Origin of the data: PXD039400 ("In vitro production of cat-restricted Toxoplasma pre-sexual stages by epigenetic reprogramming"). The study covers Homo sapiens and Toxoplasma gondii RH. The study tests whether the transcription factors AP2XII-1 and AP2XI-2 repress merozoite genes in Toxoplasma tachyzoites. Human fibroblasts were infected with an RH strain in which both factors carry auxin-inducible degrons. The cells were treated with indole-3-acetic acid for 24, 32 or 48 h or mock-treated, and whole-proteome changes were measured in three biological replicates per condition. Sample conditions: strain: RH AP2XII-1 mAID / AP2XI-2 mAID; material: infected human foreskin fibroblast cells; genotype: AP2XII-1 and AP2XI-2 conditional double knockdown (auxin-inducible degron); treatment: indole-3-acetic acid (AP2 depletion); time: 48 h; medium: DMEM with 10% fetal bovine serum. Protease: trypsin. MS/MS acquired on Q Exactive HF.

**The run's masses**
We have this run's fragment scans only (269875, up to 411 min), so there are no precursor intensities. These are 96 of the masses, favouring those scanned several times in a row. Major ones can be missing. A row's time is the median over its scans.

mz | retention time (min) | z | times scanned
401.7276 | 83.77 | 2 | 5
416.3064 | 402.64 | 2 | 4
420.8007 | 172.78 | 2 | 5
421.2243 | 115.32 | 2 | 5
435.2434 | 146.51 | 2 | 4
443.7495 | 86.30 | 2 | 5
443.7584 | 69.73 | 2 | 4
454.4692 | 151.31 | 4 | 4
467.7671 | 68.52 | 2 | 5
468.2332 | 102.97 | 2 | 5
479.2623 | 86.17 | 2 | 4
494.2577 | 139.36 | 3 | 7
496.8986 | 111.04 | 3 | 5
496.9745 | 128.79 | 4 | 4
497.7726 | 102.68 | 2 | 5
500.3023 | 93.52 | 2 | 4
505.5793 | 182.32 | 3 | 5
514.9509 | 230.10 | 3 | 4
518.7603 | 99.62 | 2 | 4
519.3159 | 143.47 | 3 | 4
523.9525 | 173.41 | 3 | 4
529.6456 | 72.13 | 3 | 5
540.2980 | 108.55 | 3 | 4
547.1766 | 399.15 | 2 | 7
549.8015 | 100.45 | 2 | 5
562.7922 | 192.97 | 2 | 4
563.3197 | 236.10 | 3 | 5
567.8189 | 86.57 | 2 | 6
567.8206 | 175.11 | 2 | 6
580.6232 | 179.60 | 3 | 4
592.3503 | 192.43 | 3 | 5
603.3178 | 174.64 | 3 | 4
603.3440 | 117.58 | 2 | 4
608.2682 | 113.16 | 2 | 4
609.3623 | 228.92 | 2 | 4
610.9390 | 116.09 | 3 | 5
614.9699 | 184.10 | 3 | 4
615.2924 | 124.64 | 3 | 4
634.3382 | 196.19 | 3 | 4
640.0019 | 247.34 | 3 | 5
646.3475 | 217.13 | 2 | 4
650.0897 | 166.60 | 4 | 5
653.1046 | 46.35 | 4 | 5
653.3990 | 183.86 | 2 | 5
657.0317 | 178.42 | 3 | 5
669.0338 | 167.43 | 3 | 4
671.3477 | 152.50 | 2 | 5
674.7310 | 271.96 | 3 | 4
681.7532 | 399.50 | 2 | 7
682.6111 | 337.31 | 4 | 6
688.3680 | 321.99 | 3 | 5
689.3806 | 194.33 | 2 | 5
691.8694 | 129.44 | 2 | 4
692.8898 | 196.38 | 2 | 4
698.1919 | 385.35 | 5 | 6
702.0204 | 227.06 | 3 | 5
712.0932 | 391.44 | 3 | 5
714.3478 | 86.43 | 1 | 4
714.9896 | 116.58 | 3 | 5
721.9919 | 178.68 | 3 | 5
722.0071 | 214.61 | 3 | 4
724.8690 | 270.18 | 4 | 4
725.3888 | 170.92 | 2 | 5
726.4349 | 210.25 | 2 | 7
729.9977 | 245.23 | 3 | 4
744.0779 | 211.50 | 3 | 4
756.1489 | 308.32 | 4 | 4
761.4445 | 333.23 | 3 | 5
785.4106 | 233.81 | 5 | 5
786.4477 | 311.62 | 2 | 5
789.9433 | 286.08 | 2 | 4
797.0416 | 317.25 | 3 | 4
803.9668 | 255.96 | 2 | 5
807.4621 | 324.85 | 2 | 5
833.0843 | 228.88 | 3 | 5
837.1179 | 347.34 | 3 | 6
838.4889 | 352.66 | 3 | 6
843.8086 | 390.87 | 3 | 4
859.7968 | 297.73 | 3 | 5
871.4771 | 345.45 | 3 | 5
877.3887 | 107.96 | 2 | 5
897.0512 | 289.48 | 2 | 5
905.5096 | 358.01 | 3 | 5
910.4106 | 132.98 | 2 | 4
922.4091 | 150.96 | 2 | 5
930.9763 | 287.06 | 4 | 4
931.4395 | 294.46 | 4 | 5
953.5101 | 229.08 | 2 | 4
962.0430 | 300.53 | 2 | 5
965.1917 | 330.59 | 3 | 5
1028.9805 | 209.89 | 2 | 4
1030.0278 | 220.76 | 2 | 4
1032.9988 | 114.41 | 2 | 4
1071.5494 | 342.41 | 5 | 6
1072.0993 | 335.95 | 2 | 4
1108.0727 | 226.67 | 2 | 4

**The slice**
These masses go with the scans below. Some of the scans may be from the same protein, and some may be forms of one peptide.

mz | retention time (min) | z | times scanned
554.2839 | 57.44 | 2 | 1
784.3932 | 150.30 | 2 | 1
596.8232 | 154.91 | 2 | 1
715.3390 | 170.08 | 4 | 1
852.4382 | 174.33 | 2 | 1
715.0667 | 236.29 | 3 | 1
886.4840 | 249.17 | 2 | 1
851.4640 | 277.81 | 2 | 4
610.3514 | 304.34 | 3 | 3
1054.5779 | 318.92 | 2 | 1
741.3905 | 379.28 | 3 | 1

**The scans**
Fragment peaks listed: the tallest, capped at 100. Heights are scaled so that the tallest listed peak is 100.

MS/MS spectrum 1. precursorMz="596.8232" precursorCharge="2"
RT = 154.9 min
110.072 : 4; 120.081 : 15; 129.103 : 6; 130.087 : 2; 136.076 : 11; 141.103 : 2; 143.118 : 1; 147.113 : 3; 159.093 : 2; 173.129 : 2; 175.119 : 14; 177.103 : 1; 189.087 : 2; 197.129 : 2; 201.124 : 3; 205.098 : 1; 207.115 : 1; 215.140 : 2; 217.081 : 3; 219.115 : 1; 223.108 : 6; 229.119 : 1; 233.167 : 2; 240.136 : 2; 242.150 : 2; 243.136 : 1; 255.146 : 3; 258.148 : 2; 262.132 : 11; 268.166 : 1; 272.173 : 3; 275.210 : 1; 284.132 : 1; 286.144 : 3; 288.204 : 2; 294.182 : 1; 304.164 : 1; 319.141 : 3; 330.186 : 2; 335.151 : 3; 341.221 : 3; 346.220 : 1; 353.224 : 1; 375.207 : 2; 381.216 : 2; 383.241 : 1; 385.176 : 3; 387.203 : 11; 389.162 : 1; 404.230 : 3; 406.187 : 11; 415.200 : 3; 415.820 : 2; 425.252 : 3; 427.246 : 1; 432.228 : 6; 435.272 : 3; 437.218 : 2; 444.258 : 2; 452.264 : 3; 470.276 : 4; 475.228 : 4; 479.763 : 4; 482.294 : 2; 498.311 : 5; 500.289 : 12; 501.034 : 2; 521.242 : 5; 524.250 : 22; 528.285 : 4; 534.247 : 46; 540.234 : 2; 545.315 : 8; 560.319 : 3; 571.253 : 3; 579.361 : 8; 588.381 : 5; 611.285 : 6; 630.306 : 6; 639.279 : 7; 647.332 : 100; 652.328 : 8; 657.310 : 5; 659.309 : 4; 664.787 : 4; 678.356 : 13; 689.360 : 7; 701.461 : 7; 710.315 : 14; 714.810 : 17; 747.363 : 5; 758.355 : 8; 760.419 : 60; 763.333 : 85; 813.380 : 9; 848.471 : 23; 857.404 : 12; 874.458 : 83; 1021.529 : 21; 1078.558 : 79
Peak identities:
120.081,F immonium
143.118,a2
175.119,y1
177.103,GF-CO internal
205.098,GF internal
242.150,LQ internal
319.141,GFN internal
335.151,y2
341.221,NLL internal
375.207,FNL internal
389.162,y3-NH3
404.230,a4
406.187,y3
415.200,b4-NH3
432.228,b4
528.285,b5-NH3
534.247,y4
545.315,b5
630.306,y5-NH3
647.332,y5
760.419,y6
874.458,y7
1021.529,y8
1078.558,y9
Best match: LGFNLLQAC(+57.02)R selected as M+1 (firm, 99%)
Source protein: 4-hydroxy-3-methylbut-2-en-1-yl diphosphate synthase (BN1205_072420, B9QAS6, Toxoplasma gondii)

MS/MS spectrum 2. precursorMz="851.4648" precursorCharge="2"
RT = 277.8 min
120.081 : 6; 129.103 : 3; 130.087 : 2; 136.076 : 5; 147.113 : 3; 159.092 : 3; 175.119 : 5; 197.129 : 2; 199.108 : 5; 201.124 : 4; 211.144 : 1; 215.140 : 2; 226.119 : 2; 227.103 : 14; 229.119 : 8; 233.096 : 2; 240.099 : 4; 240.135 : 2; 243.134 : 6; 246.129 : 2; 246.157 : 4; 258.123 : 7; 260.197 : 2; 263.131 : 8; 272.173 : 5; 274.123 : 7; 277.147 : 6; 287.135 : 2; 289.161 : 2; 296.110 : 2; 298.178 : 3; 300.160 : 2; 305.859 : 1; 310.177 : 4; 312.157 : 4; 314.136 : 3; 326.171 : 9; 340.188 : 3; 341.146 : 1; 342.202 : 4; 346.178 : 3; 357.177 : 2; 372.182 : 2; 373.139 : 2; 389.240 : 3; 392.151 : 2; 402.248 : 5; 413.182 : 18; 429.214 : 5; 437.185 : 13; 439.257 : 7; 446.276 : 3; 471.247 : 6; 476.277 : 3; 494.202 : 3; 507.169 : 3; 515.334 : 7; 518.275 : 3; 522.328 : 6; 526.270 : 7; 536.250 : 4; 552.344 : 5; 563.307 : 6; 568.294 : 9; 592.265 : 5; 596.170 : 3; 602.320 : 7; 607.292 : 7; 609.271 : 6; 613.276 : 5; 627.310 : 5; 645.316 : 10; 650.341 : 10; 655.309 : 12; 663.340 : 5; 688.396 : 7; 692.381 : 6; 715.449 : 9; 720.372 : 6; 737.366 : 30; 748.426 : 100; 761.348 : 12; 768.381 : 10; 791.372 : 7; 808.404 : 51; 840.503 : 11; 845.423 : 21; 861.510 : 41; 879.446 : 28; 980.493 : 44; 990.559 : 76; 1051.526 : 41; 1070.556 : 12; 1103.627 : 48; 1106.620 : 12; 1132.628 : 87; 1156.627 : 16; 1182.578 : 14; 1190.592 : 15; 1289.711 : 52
Peak identities:
129.103,y1-H2O
130.087,y1-NH3
136.076,Y immonium
147.113,y1
159.092,W immonium
310.177,y2
314.136,SPE internal
326.171,PEV internal
340.188,EIP internal
342.202,EVL internal
413.182,PEW internal
429.214,EWL internal
439.257,IPEV internal
522.328,y4
526.270,PEWL internal
602.320,PEVLY internal
655.309,PEWLE internal
748.426,y6
861.510,y7
990.559,y8
1103.627,y9
1289.711,y10
Best match: VSPEWLEIPEVLYK (firm, 99%)
Source protein: 4-hydroxy-3-methylbut-2-en-1-yl diphosphate synthase (BN1205_072420, B9QAS6, Toxoplasma gondii)
Probably mixed in: LC(+57.02)YVALDFEQEMATAASSSSLEK [z=3] - b2 274.123, y3 389.240, b3 437.185, y5 563.307, b5 607.292, y6 650.341, b6 720.372, y7 737.366, y8 808.404, y9 879.446, y10 980.493, y11 1051.526

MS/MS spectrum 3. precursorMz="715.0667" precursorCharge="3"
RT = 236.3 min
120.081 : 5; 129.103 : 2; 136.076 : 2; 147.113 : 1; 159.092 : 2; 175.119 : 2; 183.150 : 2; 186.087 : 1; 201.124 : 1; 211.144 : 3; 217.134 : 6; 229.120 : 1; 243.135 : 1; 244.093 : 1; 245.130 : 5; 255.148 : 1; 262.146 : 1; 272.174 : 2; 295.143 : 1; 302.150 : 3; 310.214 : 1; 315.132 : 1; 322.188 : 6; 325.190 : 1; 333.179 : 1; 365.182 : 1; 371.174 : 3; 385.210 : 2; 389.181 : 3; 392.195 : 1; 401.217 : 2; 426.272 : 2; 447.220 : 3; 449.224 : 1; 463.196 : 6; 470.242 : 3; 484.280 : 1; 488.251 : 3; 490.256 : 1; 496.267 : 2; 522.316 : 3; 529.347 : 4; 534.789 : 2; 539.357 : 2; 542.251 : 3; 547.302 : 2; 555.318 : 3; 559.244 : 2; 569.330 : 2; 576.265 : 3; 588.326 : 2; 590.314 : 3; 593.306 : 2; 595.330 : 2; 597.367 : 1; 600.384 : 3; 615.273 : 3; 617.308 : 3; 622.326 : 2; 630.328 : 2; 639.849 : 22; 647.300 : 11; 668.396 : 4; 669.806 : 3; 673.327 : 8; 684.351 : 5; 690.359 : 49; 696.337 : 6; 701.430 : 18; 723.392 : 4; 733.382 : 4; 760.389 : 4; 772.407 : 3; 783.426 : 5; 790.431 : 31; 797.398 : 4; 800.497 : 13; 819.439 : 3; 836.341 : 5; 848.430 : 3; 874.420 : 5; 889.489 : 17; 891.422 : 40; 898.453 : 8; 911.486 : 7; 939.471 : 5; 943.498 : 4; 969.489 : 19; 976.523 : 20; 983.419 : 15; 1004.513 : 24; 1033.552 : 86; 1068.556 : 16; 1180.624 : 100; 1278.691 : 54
Peak identities:
120.081,F immonium
175.119,y1
201.124,a2
229.120,b2
255.148,y2-NH3
272.174,y2
310.214,PLV internal
315.132,DQA internal
325.190,NLP internal
385.210,VADV internal
534.789,y9++
542.251,b5
547.302,y4
639.849,y11++
684.351,y5
783.426,y6
790.431,b15-NH3++
898.453,y7
969.489,y8
976.523,b18-NH3++
1068.556,y9
1278.691,y11
Best match: LDQANLPIPLVADVHFQPR (good, 90%)
Source protein: 4-hydroxy-3-methylbut-2-en-1-yl diphosphate synthase (BN1205_072420, B9QAS6, Toxoplasma gondii)

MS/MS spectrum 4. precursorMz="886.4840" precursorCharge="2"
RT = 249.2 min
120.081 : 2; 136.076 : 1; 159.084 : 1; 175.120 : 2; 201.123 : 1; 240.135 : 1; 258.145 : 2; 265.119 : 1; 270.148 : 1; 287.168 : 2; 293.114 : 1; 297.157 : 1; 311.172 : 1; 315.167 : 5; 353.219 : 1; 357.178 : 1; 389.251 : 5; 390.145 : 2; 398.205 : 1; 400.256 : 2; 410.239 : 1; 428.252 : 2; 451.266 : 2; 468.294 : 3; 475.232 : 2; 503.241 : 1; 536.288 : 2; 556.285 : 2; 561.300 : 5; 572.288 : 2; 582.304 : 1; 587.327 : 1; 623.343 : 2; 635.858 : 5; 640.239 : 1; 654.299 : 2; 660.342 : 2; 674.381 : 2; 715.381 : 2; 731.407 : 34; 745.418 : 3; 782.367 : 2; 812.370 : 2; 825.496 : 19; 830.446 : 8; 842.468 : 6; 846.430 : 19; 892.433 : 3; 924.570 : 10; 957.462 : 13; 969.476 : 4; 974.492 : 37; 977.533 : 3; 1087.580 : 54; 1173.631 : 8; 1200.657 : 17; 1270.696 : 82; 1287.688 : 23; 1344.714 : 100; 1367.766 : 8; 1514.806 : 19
Peak identities:
175.120,y1
201.123,SL internal
240.135,b3-H2O
258.145,b3
297.157,b4-H2O
315.167,b4
357.178,LQD internal
389.251,y3
400.256,a5
410.239,b5-H2O
428.252,b5
561.300,y5
674.381,y6
731.407,y7
846.430,y8
957.462,y9-NH3
974.492,y9
1087.580,y10
1200.657,y11
1287.688,y12
1344.714,y13
1514.806,y15
Best match: SAVGIGSLLQDGIGDTLR (firm, 99%)
Source protein: 4-hydroxy-3-methylbut-2-en-1-yl diphosphate synthase (BN1205_072420, B9QAS6, Toxoplasma gondii)

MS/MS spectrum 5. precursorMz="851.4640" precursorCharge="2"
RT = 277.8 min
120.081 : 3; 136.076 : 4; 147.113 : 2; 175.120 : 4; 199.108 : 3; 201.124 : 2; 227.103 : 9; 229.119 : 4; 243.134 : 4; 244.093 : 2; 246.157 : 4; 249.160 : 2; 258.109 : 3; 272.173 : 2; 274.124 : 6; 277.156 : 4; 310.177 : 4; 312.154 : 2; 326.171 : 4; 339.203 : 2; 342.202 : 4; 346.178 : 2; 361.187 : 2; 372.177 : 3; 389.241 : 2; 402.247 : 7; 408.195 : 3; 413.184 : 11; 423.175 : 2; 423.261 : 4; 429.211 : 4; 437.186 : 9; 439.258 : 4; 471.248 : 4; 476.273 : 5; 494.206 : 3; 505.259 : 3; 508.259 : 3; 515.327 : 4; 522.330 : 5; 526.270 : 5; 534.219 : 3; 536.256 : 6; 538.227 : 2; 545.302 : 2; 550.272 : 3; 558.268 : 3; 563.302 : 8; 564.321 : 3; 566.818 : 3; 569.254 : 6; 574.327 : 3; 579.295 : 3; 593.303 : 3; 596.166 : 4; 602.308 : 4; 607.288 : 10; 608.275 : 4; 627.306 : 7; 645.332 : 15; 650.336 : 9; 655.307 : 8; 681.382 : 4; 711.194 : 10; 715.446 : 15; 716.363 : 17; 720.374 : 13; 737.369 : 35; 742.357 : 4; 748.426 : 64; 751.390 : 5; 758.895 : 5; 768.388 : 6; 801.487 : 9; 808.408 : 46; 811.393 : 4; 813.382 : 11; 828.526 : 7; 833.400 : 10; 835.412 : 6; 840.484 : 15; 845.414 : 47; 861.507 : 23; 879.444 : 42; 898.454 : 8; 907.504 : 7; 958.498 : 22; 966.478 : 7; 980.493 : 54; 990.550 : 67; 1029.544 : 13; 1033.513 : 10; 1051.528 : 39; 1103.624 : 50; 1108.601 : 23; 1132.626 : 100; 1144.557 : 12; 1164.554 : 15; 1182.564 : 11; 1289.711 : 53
The same precursor as scan 2 and at about the same time. The peaks in common include that scan's y1, y2, y4, y6, y7, y8, y9 and y10.
Peak identities:
136.076,Y immonium
147.113,y1
310.177,y2
326.171,PEV internal
342.202,EVL internal
413.184,PEW internal
423.261,y3
429.211,EWL internal
439.258,IPEV internal
522.330,y4
526.270,PEWL internal
655.307,PEWLE internal
748.426,y6
768.388,PEWLEI internal
861.507,y7
990.550,y8
1051.528,b9
1103.624,y9
1289.711,y10
Best match: VSPEWLEIPEVLYK (firm, 99%)
Source protein: 4-hydroxy-3-methylbut-2-en-1-yl diphosphate synthase (BN1205_072420, B9QAS6, Toxoplasma gondii)
Probably mixed in: LC(+57.02)YVALDFEQEMATAASSSSLEK [z=3] - b2 274.124, y3 389.241, b3 437.186, y4 476.273, b4 536.256, y5 563.302, b5 607.288, y6 650.336, b6 720.374, y7 737.369, y8 808.408, y9 879.444, y10 980.493, y12 1182.564

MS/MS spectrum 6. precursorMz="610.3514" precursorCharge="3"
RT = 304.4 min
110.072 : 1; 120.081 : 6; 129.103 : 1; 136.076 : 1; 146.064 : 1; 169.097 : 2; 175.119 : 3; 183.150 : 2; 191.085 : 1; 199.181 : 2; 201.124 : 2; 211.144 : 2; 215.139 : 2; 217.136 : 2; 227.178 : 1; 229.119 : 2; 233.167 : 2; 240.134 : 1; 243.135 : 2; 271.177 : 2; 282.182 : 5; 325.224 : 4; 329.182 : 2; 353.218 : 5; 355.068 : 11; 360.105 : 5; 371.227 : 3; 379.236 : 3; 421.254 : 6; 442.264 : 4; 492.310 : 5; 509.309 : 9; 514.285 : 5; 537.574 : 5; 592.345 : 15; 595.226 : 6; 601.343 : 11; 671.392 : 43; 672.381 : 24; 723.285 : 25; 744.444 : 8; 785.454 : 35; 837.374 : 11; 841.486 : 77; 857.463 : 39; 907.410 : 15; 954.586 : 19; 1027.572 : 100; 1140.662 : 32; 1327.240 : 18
Peak identities:
120.081,F immonium
175.119,y1
201.124,a2
229.119,b2
282.182,PLA internal
353.218,PLAA internal
421.254,y8++
744.444,y7
841.486,y8
857.463,b8-H2O
954.586,y9
Best match: LDFPLAAFLPSSGLKPR (good, 90%)
Source protein: Putative zinc carboxypeptidase (BN1205_056530, V4Z8D8, Toxoplasma gondii)

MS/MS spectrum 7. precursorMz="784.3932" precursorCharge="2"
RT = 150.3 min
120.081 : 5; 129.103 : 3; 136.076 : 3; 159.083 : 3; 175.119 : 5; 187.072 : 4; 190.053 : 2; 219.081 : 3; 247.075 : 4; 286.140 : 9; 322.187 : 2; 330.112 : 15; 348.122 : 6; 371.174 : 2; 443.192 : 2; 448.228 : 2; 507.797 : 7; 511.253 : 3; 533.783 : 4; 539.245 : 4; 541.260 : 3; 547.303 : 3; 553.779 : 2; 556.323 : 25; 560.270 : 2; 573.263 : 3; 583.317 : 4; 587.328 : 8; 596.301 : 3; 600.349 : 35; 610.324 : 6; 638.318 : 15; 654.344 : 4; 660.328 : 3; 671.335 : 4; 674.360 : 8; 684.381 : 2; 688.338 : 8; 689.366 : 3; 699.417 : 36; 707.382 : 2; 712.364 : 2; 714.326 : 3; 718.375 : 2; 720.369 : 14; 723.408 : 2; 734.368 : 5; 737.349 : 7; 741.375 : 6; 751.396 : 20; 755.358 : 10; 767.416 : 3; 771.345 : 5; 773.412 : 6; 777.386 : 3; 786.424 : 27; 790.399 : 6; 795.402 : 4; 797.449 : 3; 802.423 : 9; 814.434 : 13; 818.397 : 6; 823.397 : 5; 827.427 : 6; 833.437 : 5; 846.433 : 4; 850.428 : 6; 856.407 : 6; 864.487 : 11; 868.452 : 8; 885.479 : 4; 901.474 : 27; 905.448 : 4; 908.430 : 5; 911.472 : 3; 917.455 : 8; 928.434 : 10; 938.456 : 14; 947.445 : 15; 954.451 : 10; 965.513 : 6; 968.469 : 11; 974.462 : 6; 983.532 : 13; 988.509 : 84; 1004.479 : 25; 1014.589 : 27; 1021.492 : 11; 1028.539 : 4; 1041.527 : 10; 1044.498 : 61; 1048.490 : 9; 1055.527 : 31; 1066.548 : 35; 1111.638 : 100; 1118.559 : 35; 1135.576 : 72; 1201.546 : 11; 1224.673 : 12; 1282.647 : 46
Peak identities:
120.081,F immonium
175.119,y1
187.072,b2
286.140,b3
583.317,y6-NH3
600.349,y6
699.417,y7
901.474,y9
988.509,y10
1118.559,y11-NH3
1135.576,y11
1282.647,y12
Best match: DAVFFSSDVPSGALR (firm, 99%)
Source protein: 4-hydroxy-3-methylbut-2-en-1-yl diphosphate synthase (BN1205_072420, B9QAS6, Toxoplasma gondii)

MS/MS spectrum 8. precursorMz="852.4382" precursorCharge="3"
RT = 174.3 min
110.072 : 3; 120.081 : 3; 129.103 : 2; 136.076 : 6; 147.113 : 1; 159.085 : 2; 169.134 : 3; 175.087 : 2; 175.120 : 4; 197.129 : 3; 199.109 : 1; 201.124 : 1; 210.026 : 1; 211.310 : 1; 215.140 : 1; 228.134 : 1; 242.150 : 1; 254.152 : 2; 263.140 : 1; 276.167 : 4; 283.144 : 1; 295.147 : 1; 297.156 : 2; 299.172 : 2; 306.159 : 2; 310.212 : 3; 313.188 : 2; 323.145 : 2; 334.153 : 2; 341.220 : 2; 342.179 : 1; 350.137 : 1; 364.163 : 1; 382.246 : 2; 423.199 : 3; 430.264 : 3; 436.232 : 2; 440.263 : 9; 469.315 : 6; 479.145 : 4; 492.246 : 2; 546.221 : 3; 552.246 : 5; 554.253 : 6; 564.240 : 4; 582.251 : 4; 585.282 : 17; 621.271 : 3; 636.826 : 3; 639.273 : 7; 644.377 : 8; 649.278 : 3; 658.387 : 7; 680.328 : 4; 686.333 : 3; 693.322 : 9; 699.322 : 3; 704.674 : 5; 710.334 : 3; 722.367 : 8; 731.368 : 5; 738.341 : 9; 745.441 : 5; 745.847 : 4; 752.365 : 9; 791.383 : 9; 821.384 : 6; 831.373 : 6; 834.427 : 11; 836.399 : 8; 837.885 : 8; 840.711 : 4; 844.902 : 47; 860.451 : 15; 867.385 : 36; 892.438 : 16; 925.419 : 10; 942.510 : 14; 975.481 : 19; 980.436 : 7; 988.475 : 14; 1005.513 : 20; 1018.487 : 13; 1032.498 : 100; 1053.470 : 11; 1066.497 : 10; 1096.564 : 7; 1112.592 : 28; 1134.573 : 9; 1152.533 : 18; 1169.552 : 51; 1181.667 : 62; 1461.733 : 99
Peak identities:
110.072,H immonium
136.076,Y immonium
175.120,y1
228.134,IGG internal
276.167,y2
299.172,IGGA internal
306.159,AHP internal
310.212,PVL internal
323.145,GGAH internal
341.220,LIGG internal
350.137,b3
693.322,y6
722.367,y13-H2O++
731.368,y13++
791.383,y14-NH3++
892.438,y17++
925.419,y8
1005.513,y19++
1053.470,y9
1152.533,y10
1461.733,y13
Best match: EGYPVLIGGAHPLVVQTMTNSDTR (good, 90%)
Source protein: 4-hydroxy-3-methylbut-2-en-1-yl diphosphate synthase (BN1205_072420, B9QAS6, Toxoplasma gondii)

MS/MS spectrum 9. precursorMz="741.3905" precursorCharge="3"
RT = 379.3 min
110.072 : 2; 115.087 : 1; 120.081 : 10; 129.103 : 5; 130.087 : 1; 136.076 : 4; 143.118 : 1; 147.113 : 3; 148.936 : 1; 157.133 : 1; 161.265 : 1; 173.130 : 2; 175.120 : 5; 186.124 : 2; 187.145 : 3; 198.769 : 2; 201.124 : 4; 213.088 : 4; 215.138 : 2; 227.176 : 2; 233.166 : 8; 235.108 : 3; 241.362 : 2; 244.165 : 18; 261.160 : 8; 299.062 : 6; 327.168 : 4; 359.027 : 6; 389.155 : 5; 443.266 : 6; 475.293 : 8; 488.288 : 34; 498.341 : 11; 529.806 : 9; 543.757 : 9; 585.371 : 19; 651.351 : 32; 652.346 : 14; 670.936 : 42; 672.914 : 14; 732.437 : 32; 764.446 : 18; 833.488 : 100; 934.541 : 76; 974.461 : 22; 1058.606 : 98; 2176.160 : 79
Peak identities:
120.081,F immonium
129.103,y1-H2O
130.087,y1-NH3
136.076,Y immonium
147.113,y1
233.166,a2
261.160,b2
488.288,y4
651.351,b5
Best match: IFSFRPGTFLLEYYNLNK (tentative, 45%); else something unlisted (tentative, 55%)
Source protein: Ribosomal protein L16 (TGRH88_086320, Q9MTE2, Toxoplasma gondii), if the peptide is right

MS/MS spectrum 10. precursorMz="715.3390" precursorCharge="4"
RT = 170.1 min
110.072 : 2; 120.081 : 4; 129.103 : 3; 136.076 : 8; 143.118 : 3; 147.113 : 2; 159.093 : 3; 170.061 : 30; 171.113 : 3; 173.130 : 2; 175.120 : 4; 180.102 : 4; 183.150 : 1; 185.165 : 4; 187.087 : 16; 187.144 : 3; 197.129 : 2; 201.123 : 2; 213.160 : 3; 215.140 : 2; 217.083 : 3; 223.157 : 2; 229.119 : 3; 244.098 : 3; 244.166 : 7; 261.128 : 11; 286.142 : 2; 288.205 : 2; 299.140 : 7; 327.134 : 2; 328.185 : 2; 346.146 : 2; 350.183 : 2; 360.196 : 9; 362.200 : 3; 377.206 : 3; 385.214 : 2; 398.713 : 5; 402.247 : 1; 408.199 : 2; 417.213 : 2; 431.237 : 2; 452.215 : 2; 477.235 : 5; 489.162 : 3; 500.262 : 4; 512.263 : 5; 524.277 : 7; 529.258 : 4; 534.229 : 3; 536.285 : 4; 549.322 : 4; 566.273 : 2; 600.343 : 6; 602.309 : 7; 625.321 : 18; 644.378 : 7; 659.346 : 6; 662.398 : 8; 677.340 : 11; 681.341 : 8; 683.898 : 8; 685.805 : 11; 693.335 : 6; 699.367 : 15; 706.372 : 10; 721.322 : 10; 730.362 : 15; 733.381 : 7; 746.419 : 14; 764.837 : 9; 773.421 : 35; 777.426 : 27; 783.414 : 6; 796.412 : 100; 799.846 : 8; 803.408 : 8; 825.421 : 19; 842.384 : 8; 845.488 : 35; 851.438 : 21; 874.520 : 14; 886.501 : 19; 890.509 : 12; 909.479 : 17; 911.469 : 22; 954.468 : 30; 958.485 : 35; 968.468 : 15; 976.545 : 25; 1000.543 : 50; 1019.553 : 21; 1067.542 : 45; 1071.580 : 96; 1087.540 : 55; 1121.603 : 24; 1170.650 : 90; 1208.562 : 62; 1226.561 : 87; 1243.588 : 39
Peak identities:
110.072,H immonium
120.081,F immonium
136.076,Y immonium
159.093,W immonium
175.120,y1
350.183,y6++
398.713,y7++
408.199,b5
534.229,b10++
602.309,y5
681.341,y6-H2O
685.805,b13-H2O++
699.367,y6
721.322,b14-H2O++
764.837,b15-H2O++
796.412,y7
909.479,y8
Best match: GAHAAPYHDFFSSASSASSALPPPGSWR (tentative, 55%); else something unlisted (tentative, 45%)
Source protein: 4-hydroxy-3-methylbut-2-en-1-yl diphosphate synthase (BN1205_072420, B9QAS6, Toxoplasma gondii), if the peptide is right

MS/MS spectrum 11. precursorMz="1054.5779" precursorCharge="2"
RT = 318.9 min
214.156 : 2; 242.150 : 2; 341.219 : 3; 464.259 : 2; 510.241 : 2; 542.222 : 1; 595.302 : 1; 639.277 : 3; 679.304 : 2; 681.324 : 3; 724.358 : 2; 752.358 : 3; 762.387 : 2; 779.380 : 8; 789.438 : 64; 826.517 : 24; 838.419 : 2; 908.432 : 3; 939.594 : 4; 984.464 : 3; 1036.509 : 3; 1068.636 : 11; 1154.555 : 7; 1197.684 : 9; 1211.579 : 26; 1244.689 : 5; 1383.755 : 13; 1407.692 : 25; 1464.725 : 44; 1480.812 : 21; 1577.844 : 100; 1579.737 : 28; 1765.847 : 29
Peak identities:
542.222,PWEE internal
639.277,PPWEE internal
752.358,PPWEEI internal
789.438,y14++
826.517,y8
939.594,y9
1068.636,y10
1197.684,y11
1383.755,y12
1480.812,y13
1577.844,y14
Best match: VSLTEPPWEEIPVALSIAR selected as M+1 (good, 90%)
Source protein: 4-hydroxy-3-methylbut-2-en-1-yl diphosphate synthase (BN1205_072420, B9QAS6, Toxoplasma gondii)

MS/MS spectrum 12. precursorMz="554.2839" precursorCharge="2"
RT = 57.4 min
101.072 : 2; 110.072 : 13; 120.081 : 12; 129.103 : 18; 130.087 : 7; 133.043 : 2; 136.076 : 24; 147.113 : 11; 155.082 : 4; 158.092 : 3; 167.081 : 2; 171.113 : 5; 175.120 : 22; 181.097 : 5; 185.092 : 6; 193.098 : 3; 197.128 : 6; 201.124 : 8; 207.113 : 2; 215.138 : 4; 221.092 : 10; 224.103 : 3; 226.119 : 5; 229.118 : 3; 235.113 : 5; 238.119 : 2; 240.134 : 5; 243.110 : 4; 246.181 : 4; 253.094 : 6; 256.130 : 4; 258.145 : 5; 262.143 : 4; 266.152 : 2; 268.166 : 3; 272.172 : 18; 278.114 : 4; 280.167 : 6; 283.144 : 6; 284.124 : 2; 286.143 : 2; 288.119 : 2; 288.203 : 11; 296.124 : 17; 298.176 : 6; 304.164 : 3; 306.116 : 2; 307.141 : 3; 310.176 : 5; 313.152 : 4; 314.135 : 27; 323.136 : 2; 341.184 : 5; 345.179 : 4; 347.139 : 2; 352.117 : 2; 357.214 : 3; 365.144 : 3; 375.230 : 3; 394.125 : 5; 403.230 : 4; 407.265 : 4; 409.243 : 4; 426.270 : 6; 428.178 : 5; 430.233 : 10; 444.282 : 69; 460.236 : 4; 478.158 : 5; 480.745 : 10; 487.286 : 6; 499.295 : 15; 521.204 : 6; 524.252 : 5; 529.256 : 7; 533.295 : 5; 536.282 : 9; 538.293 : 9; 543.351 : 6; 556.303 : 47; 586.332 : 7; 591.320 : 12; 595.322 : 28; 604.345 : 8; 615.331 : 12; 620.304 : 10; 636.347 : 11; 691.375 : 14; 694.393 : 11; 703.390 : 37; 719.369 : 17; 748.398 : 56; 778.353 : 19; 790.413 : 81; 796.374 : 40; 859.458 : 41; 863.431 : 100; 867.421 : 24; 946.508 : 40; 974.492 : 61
Peak identities:
158.092,y1-NH3
175.120,y1
288.203,y2
323.136,b6-NH3++
375.230,y3
533.295,y5
586.332,y6-H2O
604.345,y6
719.369,y7
Best match: TMRDASASLR (fair, 70%); else something unlisted (speculative, 30%)
Source protein: Putative zinc carboxypeptidase (BN1205_056530, V4Z8D8, Toxoplasma gondii), if the peptide is right

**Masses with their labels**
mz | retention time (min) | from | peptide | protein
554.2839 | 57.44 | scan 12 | TMRDASASLR (uncertain) | Putative zinc carboxypeptidase (V4Z8D8), if the peptide is right
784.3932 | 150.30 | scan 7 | DAVFFSSDVPSGALR | 4-hydroxy-3-methylbut-2-en-1-yl diphosphate synthase (B9QAS6)
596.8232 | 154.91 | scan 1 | LGFNLLQAC(+57.02)R selected as M+1 | 4-hydroxy-3-methylbut-2-en-1-yl diphosphate synthase (B9QAS6)
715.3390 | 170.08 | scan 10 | GAHAAPYHDFFSSASSASSALPPPGSWR (uncertain) | 4-hydroxy-3-methylbut-2-en-1-yl diphosphate synthase (B9QAS6), if the peptide is right
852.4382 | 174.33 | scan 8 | EGYPVLIGGAHPLVVQTMTNSDTR | 4-hydroxy-3-methylbut-2-en-1-yl diphosphate synthase (B9QAS6)
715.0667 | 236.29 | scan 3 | LDQANLPIPLVADVHFQPR | 4-hydroxy-3-methylbut-2-en-1-yl diphosphate synthase (B9QAS6)
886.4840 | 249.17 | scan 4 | SAVGIGSLLQDGIGDTLR | 4-hydroxy-3-methylbut-2-en-1-yl diphosphate synthase (B9QAS6)
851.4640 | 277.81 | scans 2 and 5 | VSPEWLEIPEVLYK | 4-hydroxy-3-methylbut-2-en-1-yl diphosphate synthase (B9QAS6)
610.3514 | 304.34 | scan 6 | LDFPLAAFLPSSGLKPR | Putative zinc carboxypeptidase (V4Z8D8)
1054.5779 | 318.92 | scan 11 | VSLTEPPWEEIPVALSIAR selected as M+1 | 4-hydroxy-3-methylbut-2-en-1-yl diphosphate synthase (B9QAS6)
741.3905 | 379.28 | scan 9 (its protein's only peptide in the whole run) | IFSFRPGTFLLEYYNLNK (only a guess) | Ribosomal protein L16 (Q9MTE2), if the peptide is right (rests on one peptide)

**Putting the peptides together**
- Scans 1, 2, 3, 4, 5, 7, 8 and 11: 7 peptides of 4-hydroxy-3-methylbut-2-en-1-yl diphosphate synthase (BN1205_072420, B9QAS6, Toxoplasma gondii). These scans cover residues 386-409, 449-467, 646-682, 772-786, 848-861 and 1163-1172 of its 1283 residues. Scan 10 may belong here too.